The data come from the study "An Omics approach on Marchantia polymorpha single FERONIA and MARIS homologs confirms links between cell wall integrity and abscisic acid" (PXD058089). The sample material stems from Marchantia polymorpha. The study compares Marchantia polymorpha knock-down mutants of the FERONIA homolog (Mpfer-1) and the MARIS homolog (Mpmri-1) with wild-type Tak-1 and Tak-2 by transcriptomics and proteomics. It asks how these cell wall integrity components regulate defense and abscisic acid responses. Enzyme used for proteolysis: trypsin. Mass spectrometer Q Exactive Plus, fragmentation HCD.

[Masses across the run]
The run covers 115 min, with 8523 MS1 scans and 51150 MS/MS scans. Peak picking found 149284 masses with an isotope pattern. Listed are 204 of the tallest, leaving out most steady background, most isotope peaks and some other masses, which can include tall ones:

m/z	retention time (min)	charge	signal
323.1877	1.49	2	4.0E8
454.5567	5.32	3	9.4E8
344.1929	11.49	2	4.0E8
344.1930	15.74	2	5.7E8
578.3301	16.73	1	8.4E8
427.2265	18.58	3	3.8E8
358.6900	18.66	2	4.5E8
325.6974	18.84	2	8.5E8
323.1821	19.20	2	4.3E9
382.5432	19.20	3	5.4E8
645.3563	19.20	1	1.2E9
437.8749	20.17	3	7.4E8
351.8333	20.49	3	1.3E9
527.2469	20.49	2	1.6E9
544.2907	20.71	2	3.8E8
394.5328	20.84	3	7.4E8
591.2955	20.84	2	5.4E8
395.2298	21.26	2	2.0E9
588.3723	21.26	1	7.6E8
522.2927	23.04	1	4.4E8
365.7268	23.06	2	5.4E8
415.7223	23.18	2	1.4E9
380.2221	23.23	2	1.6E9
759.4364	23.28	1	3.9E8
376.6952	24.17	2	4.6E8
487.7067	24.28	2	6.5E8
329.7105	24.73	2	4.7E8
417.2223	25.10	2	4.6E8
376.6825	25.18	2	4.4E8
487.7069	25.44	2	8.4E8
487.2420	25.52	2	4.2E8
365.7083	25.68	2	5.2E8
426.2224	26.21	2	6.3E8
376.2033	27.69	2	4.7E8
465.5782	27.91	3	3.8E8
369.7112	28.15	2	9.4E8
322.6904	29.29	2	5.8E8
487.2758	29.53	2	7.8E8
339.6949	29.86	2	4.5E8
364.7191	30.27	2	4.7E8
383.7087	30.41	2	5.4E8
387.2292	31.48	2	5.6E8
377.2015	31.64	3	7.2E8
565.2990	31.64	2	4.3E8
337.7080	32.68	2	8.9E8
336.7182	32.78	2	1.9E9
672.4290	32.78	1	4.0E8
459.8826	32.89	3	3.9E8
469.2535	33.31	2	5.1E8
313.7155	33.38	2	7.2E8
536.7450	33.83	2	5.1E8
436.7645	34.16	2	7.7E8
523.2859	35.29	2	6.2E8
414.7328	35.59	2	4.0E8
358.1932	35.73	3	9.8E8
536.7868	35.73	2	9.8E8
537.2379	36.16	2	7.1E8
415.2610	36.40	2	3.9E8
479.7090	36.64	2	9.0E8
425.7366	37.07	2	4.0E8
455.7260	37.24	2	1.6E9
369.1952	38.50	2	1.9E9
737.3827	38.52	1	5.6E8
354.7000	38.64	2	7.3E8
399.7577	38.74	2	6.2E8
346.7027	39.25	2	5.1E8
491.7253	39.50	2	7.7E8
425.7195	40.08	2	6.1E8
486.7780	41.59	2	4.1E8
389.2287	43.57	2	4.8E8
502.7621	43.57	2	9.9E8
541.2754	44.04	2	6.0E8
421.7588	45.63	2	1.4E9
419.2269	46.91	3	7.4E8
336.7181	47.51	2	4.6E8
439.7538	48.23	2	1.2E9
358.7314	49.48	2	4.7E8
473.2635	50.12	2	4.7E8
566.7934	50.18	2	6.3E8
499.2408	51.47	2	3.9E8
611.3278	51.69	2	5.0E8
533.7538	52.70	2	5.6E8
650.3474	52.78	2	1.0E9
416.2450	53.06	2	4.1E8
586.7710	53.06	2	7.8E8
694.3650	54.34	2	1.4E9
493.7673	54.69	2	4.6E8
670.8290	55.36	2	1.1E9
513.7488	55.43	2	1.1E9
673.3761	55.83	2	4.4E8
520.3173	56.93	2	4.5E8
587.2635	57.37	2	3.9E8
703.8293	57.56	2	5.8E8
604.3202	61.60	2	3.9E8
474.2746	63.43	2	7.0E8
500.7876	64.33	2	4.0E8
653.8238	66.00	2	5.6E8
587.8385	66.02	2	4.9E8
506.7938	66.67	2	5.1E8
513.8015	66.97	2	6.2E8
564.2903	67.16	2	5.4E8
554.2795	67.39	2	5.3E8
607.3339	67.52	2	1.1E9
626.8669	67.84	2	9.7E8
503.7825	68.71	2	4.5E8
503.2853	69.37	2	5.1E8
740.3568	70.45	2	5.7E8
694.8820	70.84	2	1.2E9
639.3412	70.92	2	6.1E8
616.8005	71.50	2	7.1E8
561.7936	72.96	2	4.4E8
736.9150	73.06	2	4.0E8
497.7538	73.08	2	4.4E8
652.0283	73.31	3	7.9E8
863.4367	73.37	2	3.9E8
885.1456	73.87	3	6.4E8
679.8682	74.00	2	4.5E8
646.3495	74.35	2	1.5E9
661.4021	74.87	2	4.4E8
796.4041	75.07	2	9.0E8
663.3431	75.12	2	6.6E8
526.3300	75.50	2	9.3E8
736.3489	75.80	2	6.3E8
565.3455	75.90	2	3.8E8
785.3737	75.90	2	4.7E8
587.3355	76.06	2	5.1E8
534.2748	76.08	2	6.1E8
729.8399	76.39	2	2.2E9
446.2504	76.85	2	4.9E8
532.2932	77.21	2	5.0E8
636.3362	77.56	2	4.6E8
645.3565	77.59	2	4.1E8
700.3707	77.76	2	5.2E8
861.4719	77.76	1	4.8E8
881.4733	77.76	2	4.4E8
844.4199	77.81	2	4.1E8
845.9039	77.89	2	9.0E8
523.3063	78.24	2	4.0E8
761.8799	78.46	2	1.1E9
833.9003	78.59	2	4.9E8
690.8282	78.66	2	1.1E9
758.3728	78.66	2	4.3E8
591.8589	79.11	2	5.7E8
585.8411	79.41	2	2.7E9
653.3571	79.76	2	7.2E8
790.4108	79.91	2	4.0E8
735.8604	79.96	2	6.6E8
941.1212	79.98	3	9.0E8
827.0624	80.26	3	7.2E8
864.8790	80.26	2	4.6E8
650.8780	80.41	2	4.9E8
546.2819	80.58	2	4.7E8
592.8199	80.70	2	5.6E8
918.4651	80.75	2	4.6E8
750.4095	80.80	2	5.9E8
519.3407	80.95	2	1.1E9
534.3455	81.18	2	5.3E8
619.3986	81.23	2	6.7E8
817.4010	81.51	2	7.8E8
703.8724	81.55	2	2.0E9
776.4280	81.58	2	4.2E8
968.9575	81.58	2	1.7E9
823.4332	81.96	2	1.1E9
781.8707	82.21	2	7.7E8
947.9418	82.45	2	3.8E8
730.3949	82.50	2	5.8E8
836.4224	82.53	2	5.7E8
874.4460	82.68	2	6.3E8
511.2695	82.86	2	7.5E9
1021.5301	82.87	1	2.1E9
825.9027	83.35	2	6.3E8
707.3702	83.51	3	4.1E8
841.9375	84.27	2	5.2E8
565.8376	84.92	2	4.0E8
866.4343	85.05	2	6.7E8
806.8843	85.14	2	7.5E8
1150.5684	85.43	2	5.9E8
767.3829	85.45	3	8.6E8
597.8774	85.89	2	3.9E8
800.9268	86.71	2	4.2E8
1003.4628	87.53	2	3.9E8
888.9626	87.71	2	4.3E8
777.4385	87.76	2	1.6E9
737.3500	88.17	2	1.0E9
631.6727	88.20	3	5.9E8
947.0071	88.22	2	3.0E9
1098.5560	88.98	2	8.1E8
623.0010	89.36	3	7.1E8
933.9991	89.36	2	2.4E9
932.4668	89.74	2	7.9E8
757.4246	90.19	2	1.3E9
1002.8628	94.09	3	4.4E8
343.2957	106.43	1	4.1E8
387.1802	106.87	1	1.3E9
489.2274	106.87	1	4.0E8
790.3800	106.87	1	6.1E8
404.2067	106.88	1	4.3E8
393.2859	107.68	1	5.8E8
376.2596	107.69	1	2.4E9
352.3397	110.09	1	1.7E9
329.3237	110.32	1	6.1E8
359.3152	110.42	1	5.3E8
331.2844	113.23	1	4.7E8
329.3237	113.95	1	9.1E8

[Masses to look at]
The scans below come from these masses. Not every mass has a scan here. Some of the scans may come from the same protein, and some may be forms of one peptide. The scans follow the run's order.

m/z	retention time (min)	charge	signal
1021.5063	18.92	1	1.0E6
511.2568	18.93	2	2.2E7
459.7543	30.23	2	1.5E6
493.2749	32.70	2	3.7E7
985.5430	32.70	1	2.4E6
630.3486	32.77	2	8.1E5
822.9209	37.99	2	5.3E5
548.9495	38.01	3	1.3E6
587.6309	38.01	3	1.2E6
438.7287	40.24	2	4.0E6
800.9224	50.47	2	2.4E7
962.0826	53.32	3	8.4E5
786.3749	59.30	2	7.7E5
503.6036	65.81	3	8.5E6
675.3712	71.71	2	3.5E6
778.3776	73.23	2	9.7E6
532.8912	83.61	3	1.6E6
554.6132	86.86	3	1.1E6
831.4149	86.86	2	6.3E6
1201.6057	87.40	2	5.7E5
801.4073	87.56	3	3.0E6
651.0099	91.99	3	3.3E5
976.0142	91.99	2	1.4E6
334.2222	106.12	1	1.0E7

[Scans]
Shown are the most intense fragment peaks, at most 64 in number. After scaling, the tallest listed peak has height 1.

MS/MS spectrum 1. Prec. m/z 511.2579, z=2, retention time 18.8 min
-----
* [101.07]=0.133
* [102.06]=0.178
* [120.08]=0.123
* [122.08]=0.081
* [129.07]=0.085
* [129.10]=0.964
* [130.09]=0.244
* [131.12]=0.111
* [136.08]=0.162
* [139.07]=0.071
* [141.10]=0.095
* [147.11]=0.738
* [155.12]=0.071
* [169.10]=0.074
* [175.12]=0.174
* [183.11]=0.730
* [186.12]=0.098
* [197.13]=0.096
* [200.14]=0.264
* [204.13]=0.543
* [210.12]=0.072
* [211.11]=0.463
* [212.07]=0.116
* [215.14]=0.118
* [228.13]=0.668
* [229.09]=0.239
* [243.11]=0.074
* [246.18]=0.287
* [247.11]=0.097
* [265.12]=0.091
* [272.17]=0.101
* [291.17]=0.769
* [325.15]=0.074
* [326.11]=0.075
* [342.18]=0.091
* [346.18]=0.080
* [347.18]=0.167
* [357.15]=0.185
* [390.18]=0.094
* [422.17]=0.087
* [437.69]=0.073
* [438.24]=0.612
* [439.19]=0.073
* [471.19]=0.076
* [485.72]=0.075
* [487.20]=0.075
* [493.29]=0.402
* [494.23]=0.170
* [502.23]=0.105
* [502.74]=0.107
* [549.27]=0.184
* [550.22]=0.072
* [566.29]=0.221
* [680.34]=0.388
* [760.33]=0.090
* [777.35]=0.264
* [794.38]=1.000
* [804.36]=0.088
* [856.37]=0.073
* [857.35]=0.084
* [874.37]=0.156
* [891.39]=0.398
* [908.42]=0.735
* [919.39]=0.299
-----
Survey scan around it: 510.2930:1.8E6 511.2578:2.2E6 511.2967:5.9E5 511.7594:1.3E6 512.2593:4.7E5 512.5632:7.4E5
Top hit: LNNNQFSGK
Estimated probability: 99%
Fragment matches:
794.38 y7
129.10 y1-H2O
291.17 y3
147.11 y1
908.42 y8
228.13 b2
438.24 y4
204.13 y2
211.11 b2-NH3
891.39 y8-NH3
680.34 y6
200.14 a2
777.35 y7-NH3
130.09 y1-NH3
229.09 int(NN)
566.29 y5
357.15 int(NNQ)
549.27 y5-NH3
101.07 imm Q
120.08 imm F
186.12 y2-H2O
390.18 int(NQF)
342.18 b3
471.19 int(NNNQ)
325.15 b3-NH3
243.11 int(NQ)
439.19 b4-NH3
210.12 b2-H2O

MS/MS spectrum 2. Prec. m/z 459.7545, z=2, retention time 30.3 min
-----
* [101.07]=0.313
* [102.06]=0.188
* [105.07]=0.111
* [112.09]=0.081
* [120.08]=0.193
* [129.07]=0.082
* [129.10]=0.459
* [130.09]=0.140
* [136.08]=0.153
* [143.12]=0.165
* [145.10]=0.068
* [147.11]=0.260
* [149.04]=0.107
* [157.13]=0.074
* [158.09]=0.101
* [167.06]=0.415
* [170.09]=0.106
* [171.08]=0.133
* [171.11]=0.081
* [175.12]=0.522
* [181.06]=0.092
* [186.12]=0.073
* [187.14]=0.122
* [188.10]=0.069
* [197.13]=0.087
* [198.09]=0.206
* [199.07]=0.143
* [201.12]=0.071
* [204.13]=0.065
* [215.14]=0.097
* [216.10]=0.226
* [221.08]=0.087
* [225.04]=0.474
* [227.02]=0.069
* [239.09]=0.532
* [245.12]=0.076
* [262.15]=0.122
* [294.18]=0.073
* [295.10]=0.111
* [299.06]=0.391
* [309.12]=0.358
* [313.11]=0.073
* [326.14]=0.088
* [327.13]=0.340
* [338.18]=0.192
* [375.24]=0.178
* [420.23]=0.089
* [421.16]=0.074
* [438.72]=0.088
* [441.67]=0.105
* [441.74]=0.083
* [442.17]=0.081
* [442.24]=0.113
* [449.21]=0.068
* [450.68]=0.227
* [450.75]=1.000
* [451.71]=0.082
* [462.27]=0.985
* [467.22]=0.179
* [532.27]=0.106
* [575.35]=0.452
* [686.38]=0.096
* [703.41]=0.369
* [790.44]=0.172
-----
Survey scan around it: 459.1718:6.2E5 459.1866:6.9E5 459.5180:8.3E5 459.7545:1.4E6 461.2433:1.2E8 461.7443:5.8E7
Top hit: QSQISLSR
Estimated probability: 99%
Fragment matches:
450.75 precursor-H2O²⁺
462.27 y4
175.12 y1
575.35 y5
703.41 y6
327.13 b3-NH3
101.07 a1
216.10 b2
198.09 b2-H2O
375.24 y3
790.44 y7
199.07 b2-NH3
262.15 y2
158.09 y1-NH3
686.38 y6-NH3
326.14 b3-H2O
112.09 imm R-NH3
245.12 y2-NH3
201.12 int(IS)
188.10 a2

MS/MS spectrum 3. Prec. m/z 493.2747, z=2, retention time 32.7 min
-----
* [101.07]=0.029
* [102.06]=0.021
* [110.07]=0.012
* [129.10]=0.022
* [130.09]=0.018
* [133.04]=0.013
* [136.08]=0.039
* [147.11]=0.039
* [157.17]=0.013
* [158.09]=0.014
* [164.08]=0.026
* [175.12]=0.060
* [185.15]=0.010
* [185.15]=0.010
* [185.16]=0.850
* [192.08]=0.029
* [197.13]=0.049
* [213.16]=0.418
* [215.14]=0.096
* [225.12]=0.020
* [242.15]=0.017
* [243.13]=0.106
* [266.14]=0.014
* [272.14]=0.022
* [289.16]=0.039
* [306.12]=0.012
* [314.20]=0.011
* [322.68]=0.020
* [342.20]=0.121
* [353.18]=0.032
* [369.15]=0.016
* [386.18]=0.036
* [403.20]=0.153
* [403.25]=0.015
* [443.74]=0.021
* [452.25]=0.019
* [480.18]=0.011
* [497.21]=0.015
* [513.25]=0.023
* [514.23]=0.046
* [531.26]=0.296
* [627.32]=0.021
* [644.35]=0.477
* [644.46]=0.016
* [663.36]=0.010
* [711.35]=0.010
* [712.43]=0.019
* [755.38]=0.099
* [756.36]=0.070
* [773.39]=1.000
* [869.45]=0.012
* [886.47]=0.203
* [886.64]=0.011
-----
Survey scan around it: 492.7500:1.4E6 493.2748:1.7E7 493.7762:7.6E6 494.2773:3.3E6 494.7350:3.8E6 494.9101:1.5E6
Top hit: VLELQNNR
Estimated probability: 99%
Fragment matches:
773.39 y6
185.16 a2
644.35 y5
213.16 b2
531.26 y4
886.47 y7
403.20 y3
342.20 b3
243.13 int(LE)
755.38 y6-H2O
215.14 int(LE-CO)
756.36 y6-NH3
175.12 y1
514.23 y4-NH3
289.16 y2
386.18 y3-NH3
101.07 imm Q
513.25 y4-H2O
272.14 y2-NH3
627.32 y5-NH3
102.06 imm E
443.74 y7²⁺
225.12 int(LE-H2O)
322.68 y5²⁺
242.15 int(LQ)
158.09 y1-NH3
266.14 y4²⁺
869.45 y7-NH3
314.20 a3

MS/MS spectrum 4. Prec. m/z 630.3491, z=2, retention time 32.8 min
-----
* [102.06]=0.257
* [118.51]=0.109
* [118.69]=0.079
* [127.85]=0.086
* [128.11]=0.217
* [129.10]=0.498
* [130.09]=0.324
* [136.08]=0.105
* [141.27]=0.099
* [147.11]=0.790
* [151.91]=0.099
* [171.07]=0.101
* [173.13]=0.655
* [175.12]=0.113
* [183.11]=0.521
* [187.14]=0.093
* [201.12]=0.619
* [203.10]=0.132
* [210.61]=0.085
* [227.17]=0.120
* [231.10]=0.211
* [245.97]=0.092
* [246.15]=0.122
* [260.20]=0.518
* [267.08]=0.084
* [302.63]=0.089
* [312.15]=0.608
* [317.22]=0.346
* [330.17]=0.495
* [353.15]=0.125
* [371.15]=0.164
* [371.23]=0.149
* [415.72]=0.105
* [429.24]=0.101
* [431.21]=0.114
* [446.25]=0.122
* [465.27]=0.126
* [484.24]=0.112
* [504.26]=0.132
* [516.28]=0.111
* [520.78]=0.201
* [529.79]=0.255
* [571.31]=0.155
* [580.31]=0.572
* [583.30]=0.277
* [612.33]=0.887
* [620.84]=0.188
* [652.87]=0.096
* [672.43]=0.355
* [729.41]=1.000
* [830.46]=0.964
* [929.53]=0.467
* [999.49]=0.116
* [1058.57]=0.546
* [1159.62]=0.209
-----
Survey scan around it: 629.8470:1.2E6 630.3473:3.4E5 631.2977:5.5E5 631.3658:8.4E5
Top hit: VTEVTPKDELK at M+1
Estimated probability: 99%
Fragment matches:
729.41 y6
830.46 y7
147.11 y1
173.13 a2
201.12 b2
312.15 b3-H2O
580.31 y10²⁺
1058.57 y9
183.11 b2-H2O
260.20 y2
129.10 y1-H2O
330.17 b3
929.53 y8
130.09 y1-NH3
583.30 int(PKDEL)
102.06 imm E
529.79 y9²⁺
231.10 int(TE)
1159.62 y10
520.78 y9-H2O²⁺
620.84 precursor-H2O²⁺
571.31 y10-H2O²⁺
371.23 y3-H2O
203.10 int(TE-CO)
504.26 y4
465.27 y8²⁺
429.24 b4

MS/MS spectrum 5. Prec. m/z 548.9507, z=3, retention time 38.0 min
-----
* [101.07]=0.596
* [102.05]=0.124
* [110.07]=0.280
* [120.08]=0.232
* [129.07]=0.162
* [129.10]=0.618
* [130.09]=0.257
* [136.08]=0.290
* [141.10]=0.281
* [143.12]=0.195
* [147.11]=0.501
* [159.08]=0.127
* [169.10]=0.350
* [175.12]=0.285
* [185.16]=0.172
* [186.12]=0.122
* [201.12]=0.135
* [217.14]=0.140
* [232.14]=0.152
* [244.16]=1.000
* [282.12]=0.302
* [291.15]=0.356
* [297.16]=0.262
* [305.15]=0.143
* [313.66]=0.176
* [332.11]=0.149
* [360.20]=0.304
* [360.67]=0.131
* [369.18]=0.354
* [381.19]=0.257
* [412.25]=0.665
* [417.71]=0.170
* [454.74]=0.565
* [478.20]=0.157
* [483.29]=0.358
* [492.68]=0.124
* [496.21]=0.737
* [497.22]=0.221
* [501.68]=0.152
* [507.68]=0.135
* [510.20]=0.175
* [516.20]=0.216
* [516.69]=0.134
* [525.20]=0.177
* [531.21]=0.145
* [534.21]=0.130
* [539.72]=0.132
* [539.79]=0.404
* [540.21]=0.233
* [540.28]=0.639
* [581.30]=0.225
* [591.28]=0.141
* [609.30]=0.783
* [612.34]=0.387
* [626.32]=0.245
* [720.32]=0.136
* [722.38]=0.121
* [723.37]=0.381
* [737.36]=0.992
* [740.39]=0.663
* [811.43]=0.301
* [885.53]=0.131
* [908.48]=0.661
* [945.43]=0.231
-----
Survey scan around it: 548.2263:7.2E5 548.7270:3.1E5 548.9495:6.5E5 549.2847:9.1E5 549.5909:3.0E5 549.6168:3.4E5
Top hit: SGHVDIQPAQEAPAPK
Estimated probability: 99%
Fragment matches:
244.16 y2
737.36 b7
609.30 b6
496.21 b5
412.25 y4
740.39 y7
908.48 y9
129.10 y1-H2O
101.07 imm Q
454.74 y9²⁺
147.11 y1
612.34 y6
723.37 y7-NH3
483.29 y5
369.18 b7²⁺
169.10 int(PA)
282.12 b3
811.43 y8
141.10 int(PA-CO)
110.07 imm H
297.16 int(QPA)
130.09 y1-NH3
381.19 b4
581.30 a6
417.71 b8²⁺
478.20 b5-H2O
305.15 b6²⁺
591.28 b6-H2O
720.32 b7-NH3
360.67 b7-NH3²⁺
102.05 imm E
722.38 y7-H2O

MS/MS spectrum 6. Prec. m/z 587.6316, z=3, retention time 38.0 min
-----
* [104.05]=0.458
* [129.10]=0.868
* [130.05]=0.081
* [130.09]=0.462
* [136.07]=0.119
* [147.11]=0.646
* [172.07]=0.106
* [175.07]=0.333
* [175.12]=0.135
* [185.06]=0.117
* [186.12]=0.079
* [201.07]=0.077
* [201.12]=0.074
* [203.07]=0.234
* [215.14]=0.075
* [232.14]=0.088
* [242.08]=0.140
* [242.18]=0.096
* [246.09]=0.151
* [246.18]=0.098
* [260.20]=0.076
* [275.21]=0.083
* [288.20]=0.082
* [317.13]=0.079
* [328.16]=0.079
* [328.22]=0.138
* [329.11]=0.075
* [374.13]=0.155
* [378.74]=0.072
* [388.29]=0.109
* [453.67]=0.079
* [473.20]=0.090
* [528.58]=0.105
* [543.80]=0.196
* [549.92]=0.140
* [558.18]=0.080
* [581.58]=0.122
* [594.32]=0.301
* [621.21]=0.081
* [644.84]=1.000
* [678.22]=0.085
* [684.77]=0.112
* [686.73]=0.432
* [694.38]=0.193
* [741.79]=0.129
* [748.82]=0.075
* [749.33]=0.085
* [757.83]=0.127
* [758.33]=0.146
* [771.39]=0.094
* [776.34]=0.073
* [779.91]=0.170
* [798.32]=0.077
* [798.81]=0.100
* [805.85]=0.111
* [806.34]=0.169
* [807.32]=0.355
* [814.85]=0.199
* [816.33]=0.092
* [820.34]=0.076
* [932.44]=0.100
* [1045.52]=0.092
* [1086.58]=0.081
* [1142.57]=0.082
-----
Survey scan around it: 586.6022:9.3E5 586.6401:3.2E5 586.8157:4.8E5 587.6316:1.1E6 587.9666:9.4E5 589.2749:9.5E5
Top hit: DSGNVTTTNDGRPSLVK
Estimated probability: 99%
Fragment matches:
644.84 y12²⁺
129.10 y1-H2O
147.11 y1
130.09 y1-NH3
175.07 a2
594.32 y11²⁺
203.07 b2
543.80 y10²⁺
694.38 y13²⁺
779.91 y15²⁺
374.13 b4
758.33 b8-H2O
242.08 b3-H2O
185.06 b2-H2O
172.07 int(GN)
246.18 y2
771.39 y15-NH3²⁺
473.20 b5
1086.58 y10
215.14 y4-NH3²⁺
201.12 int(VT)
776.34 b8
378.74 y7²⁺

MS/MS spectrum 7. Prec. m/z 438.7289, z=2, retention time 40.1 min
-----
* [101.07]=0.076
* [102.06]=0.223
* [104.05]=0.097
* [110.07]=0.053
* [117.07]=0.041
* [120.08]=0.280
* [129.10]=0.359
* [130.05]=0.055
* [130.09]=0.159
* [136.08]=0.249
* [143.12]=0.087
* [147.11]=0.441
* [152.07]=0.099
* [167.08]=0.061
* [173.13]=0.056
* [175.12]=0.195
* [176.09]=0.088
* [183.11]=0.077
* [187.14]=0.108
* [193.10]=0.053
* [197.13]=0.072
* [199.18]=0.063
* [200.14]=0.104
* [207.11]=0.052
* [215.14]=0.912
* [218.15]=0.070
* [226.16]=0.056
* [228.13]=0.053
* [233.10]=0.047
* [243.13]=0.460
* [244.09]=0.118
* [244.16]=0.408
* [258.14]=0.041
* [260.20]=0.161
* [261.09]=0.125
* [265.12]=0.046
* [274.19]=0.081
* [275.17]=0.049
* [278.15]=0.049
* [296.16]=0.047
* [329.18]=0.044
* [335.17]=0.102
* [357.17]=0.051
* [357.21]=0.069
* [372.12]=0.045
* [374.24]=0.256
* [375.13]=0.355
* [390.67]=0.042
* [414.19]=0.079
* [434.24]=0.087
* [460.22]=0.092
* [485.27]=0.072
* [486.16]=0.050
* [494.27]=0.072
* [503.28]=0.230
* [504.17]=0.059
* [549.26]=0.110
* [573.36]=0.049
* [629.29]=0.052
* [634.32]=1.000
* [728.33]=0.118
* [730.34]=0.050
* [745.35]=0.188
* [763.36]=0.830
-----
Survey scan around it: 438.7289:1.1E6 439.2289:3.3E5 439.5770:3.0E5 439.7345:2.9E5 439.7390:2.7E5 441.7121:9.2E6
Top hit: IEMENLK
Estimated probability: 95%
Fragment matches:
634.32 y5
215.14 a2
763.36 y6
243.13 b2
147.11 y1
129.10 y1-H2O
375.13 int(MEN)
374.24 y3
503.28 y4
102.06 imm E
745.35 y6-H2O
260.20 y2
130.09 y1-NH3
261.09 int(EM)
244.09 int(EN)
200.14 int(NL-CO)
104.05 imm M
485.27 y4-H2O
357.21 y3-NH3
504.17 int(EMEN)
228.13 int(NL)
730.34 b6
233.10 int(EM-CO)

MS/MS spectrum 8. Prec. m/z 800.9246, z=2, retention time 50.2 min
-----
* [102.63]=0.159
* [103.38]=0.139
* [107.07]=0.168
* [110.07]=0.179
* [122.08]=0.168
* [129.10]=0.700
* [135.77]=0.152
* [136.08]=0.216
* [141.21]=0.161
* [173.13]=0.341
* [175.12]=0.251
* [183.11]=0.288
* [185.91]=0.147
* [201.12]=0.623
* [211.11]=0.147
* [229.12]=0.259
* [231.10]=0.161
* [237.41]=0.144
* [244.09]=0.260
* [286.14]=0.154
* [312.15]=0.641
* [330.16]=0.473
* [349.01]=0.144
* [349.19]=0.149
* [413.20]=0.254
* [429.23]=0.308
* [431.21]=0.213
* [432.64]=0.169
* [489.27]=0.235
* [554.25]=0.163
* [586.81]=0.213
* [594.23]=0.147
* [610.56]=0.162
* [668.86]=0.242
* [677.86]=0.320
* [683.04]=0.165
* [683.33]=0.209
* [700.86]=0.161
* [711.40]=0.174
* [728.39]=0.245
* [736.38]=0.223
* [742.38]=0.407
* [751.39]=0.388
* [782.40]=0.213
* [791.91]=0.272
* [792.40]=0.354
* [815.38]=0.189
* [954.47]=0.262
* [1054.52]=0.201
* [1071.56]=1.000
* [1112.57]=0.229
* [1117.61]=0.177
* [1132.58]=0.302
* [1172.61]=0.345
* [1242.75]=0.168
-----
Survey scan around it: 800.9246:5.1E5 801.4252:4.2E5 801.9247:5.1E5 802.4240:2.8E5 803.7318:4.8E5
Top hit: VTEVTPKDELKNEV
Estimated probability: 98%
Fragment matches:
1071.56 y9
312.15 b3-H2O
201.12 b2
330.16 b3
742.38 b13²⁺
751.39 y13²⁺
792.40 precursor-NH3²⁺
1172.61 y10
173.13 a2
677.86 b12²⁺
429.23 b4
183.11 b2-H2O
791.91 precursor-H2O²⁺
244.09 int(NE)
229.12 y2-H2O
668.86 b12-H2O²⁺
489.27 y4
1112.57 b10
431.21 int(TEVT)
586.81 y10²⁺
711.40 int(PKDELK)
231.10 int(TE)
700.86 y12²⁺

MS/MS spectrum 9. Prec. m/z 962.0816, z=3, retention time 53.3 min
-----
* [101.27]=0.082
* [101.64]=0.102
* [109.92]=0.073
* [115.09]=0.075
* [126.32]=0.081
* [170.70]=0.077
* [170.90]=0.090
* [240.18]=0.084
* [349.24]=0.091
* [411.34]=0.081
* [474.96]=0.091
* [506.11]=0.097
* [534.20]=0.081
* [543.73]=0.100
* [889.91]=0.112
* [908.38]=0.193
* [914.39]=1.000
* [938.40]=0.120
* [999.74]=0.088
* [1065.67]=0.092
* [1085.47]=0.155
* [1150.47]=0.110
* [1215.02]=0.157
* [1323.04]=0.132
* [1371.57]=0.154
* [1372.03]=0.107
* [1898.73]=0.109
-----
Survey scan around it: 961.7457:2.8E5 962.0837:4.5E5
Top hit: no peptide assigned

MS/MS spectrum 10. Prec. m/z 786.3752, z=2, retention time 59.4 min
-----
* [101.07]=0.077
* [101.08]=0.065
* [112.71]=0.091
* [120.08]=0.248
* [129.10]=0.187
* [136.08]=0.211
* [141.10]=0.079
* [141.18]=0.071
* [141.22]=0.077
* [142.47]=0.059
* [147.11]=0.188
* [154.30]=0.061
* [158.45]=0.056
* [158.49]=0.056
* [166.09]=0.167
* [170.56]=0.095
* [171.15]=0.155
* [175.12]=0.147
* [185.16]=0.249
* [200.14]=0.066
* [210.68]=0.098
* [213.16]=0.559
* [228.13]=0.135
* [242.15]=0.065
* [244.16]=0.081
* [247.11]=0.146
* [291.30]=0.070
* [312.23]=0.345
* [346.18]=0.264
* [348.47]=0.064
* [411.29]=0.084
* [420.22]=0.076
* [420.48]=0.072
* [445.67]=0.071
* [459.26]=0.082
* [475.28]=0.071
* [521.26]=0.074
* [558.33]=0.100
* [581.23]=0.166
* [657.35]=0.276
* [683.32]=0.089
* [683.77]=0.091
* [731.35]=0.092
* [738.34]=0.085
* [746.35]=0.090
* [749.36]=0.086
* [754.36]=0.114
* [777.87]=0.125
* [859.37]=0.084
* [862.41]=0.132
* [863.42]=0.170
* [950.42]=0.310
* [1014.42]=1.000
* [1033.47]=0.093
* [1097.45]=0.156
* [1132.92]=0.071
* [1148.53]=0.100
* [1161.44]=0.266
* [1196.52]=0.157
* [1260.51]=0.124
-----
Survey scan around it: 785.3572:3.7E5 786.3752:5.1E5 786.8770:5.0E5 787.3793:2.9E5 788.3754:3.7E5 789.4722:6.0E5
Top hit: VIVVM[+15.9949]PDTYSM[+15.9949]ER
Estimated probability: 90%
Fragment matches:
1014.42 y8
213.16 b2
312.23 b3
950.42 y8-CH4SO
1161.44 y9
346.18 int(VVM[+15.9949])
185.16 a2
136.08 imm Y
581.23 y9²⁺
1196.52 y10-CH4SO
1097.45 y9-CH4SO
175.12 y1
777.87 precursor-NH3²⁺
1260.51 y10
558.33 b5
738.34 y6-CH4SO
411.29 b4
459.26 int(IVVM[+15.9949])

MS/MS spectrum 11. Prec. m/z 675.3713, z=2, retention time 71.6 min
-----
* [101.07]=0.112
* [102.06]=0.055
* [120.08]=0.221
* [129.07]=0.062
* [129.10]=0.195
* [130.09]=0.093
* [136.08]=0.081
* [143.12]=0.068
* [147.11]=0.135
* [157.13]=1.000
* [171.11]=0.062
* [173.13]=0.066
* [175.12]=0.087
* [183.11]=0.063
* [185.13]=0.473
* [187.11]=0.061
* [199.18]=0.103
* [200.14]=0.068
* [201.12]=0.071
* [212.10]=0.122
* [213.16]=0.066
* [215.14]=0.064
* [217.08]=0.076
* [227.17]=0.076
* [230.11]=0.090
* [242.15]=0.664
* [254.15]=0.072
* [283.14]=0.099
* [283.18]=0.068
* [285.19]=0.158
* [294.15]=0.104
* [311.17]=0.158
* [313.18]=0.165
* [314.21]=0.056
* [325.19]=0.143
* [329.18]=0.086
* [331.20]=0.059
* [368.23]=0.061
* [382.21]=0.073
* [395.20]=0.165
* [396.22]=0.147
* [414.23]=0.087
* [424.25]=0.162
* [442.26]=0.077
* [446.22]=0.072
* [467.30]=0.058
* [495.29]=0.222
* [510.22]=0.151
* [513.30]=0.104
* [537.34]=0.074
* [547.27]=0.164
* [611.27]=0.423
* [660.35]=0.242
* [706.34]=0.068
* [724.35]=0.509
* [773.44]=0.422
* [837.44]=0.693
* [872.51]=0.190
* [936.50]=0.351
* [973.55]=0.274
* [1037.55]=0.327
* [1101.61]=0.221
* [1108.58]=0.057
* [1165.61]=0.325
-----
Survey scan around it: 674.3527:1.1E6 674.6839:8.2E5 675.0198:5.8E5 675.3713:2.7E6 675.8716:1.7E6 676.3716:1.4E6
Top hit: ALGATVLITDTM[+15.9949]K
Estimated probability: 99%
Fragment matches:
157.13 a2
837.44 y7
242.15 b3
724.35 y6
185.13 b2
611.27 y5
773.44 y7-CH4SO
936.50 y8
1037.55 y9
1165.61 y11
973.55 y9-CH4SO
660.35 y6-CH4SO
495.29 b6-H2O
1101.61 y11-CH4SO
129.10 y1-H2O
872.51 y8-CH4SO
395.20 y3
313.18 b4
547.27 y5-CH4SO
285.19 a4
510.22 y4
396.22 b5-H2O
147.11 y1
212.10 int(GAT-H2O)
101.07 int(GA-CO)
513.30 b6
294.15 y2
199.18 int(LI-CO)
130.09 y1-NH3
230.11 int(GAT)
414.23 b5
329.18 int(GATV)
227.17 int(LI)
217.08 int(TD)
446.22 y4-CH4SO
201.12 int(TV)
143.12 int(LG-CO)
706.34 y6-H2O
173.13 int(TV-CO)
213.16 int(VL)
215.14 int(IT)
183.11 int(TV-H2O)
171.11 int(LG)
129.07 int(GA)
331.20 y3-CH4SO
1108.58 y10
314.21 int(TVL)

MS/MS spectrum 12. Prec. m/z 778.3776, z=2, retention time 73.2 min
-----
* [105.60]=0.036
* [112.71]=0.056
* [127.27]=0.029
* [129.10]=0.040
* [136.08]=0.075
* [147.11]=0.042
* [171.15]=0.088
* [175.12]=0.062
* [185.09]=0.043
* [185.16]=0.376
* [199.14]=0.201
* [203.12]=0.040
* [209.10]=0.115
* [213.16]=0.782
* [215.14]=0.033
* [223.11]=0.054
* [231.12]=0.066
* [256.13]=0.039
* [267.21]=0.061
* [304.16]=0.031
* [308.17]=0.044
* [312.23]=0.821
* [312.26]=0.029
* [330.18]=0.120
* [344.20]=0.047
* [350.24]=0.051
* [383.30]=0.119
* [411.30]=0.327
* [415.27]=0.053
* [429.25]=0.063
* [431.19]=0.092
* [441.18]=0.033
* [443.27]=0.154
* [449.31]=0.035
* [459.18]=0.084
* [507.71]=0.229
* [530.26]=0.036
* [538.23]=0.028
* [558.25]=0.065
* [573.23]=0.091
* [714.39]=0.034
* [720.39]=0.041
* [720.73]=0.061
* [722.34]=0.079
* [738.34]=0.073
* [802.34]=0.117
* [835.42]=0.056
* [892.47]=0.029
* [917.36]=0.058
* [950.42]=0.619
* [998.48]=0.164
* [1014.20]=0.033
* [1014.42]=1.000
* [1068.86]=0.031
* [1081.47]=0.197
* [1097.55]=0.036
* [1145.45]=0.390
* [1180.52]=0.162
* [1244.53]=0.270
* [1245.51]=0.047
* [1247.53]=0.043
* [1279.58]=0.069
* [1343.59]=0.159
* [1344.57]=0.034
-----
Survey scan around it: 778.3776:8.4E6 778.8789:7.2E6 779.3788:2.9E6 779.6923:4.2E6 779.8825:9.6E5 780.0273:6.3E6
Relative to scan 10, the neutral mass is about 16.00 Da lighter. The peaks in common include scan 10's b2, b3, b4, y1 and y8. Shifted by that mass, divided by the ion's charge: scan 10's y9 to 1145.45, y9²⁺ to 573.23, y10 to 1244.53.
Top hit: VIVVMPDTYSM[+15.9949]ER
Estimated probability: 99%
Fragment matches:
1014.42 y8
312.23 b3
213.16 b2
950.42 y8-CH4SO
1145.45 y9
185.16 a2
411.30 b4
1244.53 y10
507.71 y8²⁺
199.14 int(VV)
1180.52 y10-CH4SO
1343.59 y11
443.27 int(IVVM)
330.18 int(VVM)
383.30 a4
802.34 y6
573.23 y9²⁺
171.15 int(VV-CO)
459.18 y7²⁺
136.08 imm Y
738.34 y6-CH4SO
231.12 int(VM)
175.12 y1
917.36 y7
203.12 int(VM-CO)
304.16 y2
538.23 y4

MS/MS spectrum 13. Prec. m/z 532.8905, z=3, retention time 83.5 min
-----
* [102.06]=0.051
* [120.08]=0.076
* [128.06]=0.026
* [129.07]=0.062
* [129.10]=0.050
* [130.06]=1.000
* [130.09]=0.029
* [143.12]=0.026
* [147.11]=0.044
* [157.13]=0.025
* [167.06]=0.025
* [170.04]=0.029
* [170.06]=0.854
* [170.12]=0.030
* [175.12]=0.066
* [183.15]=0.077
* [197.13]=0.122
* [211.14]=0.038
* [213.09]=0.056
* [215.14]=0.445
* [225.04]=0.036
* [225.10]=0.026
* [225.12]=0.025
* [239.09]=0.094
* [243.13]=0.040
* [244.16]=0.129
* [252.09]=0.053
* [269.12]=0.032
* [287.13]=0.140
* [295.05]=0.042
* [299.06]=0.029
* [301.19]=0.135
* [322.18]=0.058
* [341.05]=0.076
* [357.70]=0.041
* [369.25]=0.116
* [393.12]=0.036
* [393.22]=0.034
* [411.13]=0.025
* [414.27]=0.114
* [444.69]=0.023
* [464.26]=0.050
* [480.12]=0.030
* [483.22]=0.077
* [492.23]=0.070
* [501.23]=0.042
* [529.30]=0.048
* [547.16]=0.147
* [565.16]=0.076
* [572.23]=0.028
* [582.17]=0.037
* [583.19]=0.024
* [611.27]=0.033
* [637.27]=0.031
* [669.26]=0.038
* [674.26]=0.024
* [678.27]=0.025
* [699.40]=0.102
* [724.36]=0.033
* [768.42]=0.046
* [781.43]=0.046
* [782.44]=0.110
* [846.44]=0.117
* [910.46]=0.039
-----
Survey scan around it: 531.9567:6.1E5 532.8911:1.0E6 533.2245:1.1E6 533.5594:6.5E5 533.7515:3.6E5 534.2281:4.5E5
Top hit: no peptide assigned

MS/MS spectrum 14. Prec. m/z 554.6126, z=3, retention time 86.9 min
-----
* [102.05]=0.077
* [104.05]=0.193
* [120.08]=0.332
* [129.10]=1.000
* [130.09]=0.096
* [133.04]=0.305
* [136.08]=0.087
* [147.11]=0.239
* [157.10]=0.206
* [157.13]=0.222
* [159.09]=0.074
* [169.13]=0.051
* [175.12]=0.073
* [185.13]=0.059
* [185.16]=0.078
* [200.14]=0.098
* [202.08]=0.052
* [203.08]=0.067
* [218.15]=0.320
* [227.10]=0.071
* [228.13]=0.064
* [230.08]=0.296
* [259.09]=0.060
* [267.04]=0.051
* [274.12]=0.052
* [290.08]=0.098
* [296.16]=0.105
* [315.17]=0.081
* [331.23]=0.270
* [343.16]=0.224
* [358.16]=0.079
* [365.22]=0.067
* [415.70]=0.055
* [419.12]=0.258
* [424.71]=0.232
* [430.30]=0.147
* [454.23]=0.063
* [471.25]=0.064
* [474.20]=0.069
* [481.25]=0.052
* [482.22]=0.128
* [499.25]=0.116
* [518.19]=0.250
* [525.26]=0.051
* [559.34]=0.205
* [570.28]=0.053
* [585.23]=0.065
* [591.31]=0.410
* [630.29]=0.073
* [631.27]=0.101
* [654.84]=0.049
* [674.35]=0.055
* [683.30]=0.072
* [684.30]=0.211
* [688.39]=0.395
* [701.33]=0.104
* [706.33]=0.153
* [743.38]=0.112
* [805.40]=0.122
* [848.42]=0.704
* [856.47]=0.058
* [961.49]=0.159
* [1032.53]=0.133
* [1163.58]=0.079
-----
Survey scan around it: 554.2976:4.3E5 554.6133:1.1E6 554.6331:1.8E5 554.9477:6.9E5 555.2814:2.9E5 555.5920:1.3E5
Top hit: GVDNLMAIC[+57.0215]EEVIAK
Estimated probability: 99%
Fragment matches:
129.10 a2
848.42 y7
688.39 y6
218.15 y2
133.04 imm C(cam)
230.08 int(DN)
331.23 y3
419.12 int(C[+57.0215]EE)
518.19 int(C[+57.0215]EEV)
147.11 y1
424.71 y7²⁺
343.16 int(DNL)
157.13 int(AI-CO)
684.30 b7-NH3
157.10 b2
559.34 y5
104.05 imm M
961.49 y8
430.30 y4
1032.53 y9
482.22 b5-NH3
499.25 b5
701.33 b7
290.08 int(C[+57.0215]E)
200.14 y2-H2O
130.09 y1-NH3
1163.58 y10
358.16 int(EEV)
102.05 imm E
630.29 b6
474.20 int(DNLM)
203.08 int(MA)
228.13 int(NL)
259.09 int(EE)
185.13 int(AI)
415.70 y7-H2O²⁺
202.08 int(DN-CO)
274.12 int(IC[+57.0215])
481.25 y8²⁺

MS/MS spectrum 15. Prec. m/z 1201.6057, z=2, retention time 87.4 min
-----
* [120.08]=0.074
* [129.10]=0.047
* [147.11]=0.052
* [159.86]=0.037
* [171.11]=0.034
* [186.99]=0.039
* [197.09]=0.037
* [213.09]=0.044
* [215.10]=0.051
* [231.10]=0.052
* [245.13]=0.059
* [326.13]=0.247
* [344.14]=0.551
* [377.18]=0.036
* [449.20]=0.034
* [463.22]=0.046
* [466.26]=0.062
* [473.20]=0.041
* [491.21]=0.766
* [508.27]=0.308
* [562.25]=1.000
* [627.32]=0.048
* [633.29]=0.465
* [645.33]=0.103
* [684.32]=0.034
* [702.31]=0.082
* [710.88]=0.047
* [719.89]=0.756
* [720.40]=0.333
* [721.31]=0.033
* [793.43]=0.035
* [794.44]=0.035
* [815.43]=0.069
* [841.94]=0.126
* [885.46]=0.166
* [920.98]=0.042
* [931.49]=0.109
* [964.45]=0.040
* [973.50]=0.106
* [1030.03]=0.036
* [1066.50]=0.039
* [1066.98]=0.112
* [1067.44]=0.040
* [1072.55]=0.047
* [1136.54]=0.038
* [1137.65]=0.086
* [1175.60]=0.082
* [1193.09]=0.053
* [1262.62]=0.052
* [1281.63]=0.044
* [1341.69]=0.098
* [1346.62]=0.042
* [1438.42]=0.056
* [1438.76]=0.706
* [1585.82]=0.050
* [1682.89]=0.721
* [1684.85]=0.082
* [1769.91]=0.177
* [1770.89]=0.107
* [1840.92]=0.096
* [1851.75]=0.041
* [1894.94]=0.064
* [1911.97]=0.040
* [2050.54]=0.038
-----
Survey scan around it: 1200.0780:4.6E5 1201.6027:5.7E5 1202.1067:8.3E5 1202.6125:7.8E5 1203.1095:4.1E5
Top hit: [+42.0106]-ATEFAASPFPPTAVSAGLHPTYK
Estimated probability: 99%
Fragment matches:
562.25 b5
491.21 b4
719.89 y14²⁺
1682.89 y16
1438.76 y14
344.14 b3
633.29 b6
508.27 y4
326.13 b3-H2O
1769.91 y17
885.46 y17²⁺
841.94 y16²⁺
973.50 y9
645.33 y5
1341.69 y13
702.31 b7-H2O
120.08 imm F
815.43 y7
1894.94 b19
466.26 int(PPTAV)
245.13 int(PF)
1193.09 precursor-NH3²⁺
147.11 y1
231.10 int(TE)
215.10 b2
1585.82 y15
627.32 y5-H2O
710.88 y14-H2O²⁺
129.10 y1-H2O
463.22 a4
213.09 int(TE-H2O)
920.98 y18²⁺
473.20 b4-H2O
1911.97 y19
964.45 b9
197.09 b2-H2O
377.18 int(FAAS)
1030.03 y20²⁺
793.43 y15²⁺
449.20 int(TEFA)
171.11 int(AV)

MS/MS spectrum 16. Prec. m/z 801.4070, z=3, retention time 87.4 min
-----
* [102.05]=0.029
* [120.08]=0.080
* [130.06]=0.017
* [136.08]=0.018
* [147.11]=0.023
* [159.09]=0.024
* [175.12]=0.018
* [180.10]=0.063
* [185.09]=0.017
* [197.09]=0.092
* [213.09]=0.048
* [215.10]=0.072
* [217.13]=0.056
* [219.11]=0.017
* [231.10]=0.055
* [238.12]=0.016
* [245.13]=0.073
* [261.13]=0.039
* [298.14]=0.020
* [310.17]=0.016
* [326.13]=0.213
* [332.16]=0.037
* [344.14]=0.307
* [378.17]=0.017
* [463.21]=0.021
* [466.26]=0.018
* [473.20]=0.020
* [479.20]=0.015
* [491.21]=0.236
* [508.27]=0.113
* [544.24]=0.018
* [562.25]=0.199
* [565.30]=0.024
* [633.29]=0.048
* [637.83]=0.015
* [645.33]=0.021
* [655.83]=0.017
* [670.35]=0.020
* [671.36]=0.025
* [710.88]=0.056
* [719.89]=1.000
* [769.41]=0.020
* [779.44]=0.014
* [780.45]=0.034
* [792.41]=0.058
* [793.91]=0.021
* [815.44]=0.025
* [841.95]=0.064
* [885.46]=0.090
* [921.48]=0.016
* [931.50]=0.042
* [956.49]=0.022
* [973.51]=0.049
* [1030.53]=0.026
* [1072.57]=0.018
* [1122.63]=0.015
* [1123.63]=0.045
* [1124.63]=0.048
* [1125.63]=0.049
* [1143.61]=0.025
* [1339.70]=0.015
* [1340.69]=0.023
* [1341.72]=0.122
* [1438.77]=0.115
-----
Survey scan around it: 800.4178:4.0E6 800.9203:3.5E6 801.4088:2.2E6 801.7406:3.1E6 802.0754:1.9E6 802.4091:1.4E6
Same neutral mass as scan 15, in a different charge state and at about the same time. The peaks in common include scan 15's y5, y7, y9, y13, y14, y14²⁺, y16²⁺ and y17²⁺.
Top hit: [+42.0106]-ATEFAASPFPPTAVSAGLHPTYK
Estimated probability: 99%
Fragment matches:
719.89 y14²⁺
344.14 b3
491.21 b4
326.13 b3-H2O
562.25 b5
1341.72 y13
1438.77 y14
508.27 y4
197.09 b2-H2O
885.46 y17²⁺
120.08 imm F
245.13 int(PF)
215.10 b2
841.95 y16²⁺
710.88 y14-H2O²⁺
217.13 int(PF-CO)
231.10 int(TE)
973.51 y9
633.29 b6
213.09 int(TE-H2O)
332.16 int(SPF)
102.05 imm E
671.36 y13²⁺
815.44 y7
1143.61 y11
147.11 y1
956.49 y19²⁺
645.33 y5
473.20 b4-H2O
1072.57 y10
544.24 b5-H2O
466.26 int(PPTAV)
136.08 imm Y
185.09 int(SP)
219.11 int(FA)
378.17 int(TEF)
310.17 y2

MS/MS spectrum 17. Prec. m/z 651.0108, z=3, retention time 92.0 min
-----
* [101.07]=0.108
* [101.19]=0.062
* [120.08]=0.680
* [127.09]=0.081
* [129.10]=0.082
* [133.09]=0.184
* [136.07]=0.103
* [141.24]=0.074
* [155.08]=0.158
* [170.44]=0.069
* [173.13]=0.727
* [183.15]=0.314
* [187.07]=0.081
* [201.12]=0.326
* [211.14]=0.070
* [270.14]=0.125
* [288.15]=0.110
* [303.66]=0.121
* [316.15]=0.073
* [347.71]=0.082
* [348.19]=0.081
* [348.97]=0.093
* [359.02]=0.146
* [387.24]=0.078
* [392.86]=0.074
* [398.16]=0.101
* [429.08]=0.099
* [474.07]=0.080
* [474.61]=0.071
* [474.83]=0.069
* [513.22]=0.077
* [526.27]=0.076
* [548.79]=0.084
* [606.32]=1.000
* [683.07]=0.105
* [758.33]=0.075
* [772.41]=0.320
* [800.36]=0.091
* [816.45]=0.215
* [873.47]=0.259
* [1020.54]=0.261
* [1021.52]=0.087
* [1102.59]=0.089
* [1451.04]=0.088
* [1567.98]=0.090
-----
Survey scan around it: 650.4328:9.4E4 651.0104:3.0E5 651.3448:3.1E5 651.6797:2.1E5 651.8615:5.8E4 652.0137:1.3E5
Top hit: SLSLSENSLFGPIPASFGK
Estimated probability: 90%
Fragment matches:
606.32 y6
173.13 a2
120.08 imm F
201.12 b2
183.15 int(PI-CO)
1020.54 y10
873.47 y9
816.45 y8
155.08 int(GP)
270.14 b3-H2O
303.66 y6²⁺
288.15 b3
800.36 b8-H2O
129.10 y1-H2O
127.09 int(GP-CO)
348.19 int(SLF)
211.14 int(PI)

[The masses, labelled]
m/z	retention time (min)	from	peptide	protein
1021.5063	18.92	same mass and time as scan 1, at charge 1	LNNNQFSGK	Leucine-rich repeat-containing N-terminal plant-type domain-containing protein (A0A176W3A1)
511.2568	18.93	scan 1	LNNNQFSGK	Leucine-rich repeat-containing N-terminal plant-type domain-containing protein (A0A176W3A1)
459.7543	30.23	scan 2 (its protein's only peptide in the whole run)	QSQISLSR	Uncharacterized protein (A0AAF6AZU5) (rests on one peptide)
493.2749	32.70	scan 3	VLELQNNR	Leucine-rich repeat-containing N-terminal plant-type domain-containing protein (A0A176W3A1)
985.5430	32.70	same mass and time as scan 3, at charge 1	VLELQNNR	Leucine-rich repeat-containing N-terminal plant-type domain-containing protein (A0A176W3A1)
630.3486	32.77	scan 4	VTEVTPKDELK at M+1	Cysteine synthase (A0A176WJR5)
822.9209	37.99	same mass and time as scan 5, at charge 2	SGHVDIQPAQEAPAPK	RNA polymerase II subunit B1 CTD phosphatase RPAP2 homolog (A0A176WE06)
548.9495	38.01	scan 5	SGHVDIQPAQEAPAPK	RNA polymerase II subunit B1 CTD phosphatase RPAP2 homolog (A0A176WE06)
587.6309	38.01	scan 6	DSGNVTTTNDGRPSLVK	RNA polymerase II subunit B1 CTD phosphatase RPAP2 homolog (A0A176WE06)
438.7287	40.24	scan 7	IEMENLK	Cysteine synthase (A0A176WJR5)
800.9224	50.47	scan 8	VTEVTPKDELKNEV	Cysteine synthase (A0A176WJR5)
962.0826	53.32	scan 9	unknown	-
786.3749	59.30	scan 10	VIVVM[+15.9949]PDTYSM[+15.9949]ER	Cysteine synthase (A0A176WJR5)
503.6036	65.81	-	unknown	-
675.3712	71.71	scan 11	ALGATVLITDTM[+15.9949]K	Cysteine synthase (A0A176WJR5)
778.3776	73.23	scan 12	VIVVMPDTYSM[+15.9949]ER	Cysteine synthase (A0A176WJR5)
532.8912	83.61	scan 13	unknown	-
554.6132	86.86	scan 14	GVDNLMAIC[+57.0215]EEVIAK	Cysteine synthase (A0A176WJR5)
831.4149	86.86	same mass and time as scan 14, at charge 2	GVDNLMAIC[+57.0215]EEVIAK	Cysteine synthase (A0A176WJR5)
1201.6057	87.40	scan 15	[+42.0106]-ATEFAASPFPPTAVSAGLHPTYK	Cysteine synthase (A0A176WJR5)
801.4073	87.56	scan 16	[+42.0106]-ATEFAASPFPPTAVSAGLHPTYK	Cysteine synthase (A0A176WJR5)
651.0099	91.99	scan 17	SLSLSENSLFGPIPASFGK	Leucine-rich repeat-containing N-terminal plant-type domain-containing protein (A0A176W3A1)
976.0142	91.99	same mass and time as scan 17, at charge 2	SLSLSENSLFGPIPASFGK	Leucine-rich repeat-containing N-terminal plant-type domain-containing protein (A0A176W3A1)
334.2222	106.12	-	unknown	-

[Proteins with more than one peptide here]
- Scans 1, 3 and 17: 3 peptides of Leucine-rich repeat-containing N-terminal plant-type domain-containing protein (AXG93_3857s1170, A0A176W3A1). These scans cover residues 335-343, 356-374 and 498-505 of its 672 residues.
- Scans 4, 7, 8, 10, 11, 12, 14, 15 and 16: 7 peptides of Cysteine synthase (AXG93_1200s1410, A0A176WJR5). These scans cover residues 2-24, 131-143, 149-176 and 351-371 of its 371 residues.
- Scans 5 and 6: 2 peptides of RNA polymerase II subunit B1 CTD phosphatase RPAP2 homolog (AXG93_40s1200, A0A176WE06). These scans cover residues 335-351 and 505-520 of its 833 residues.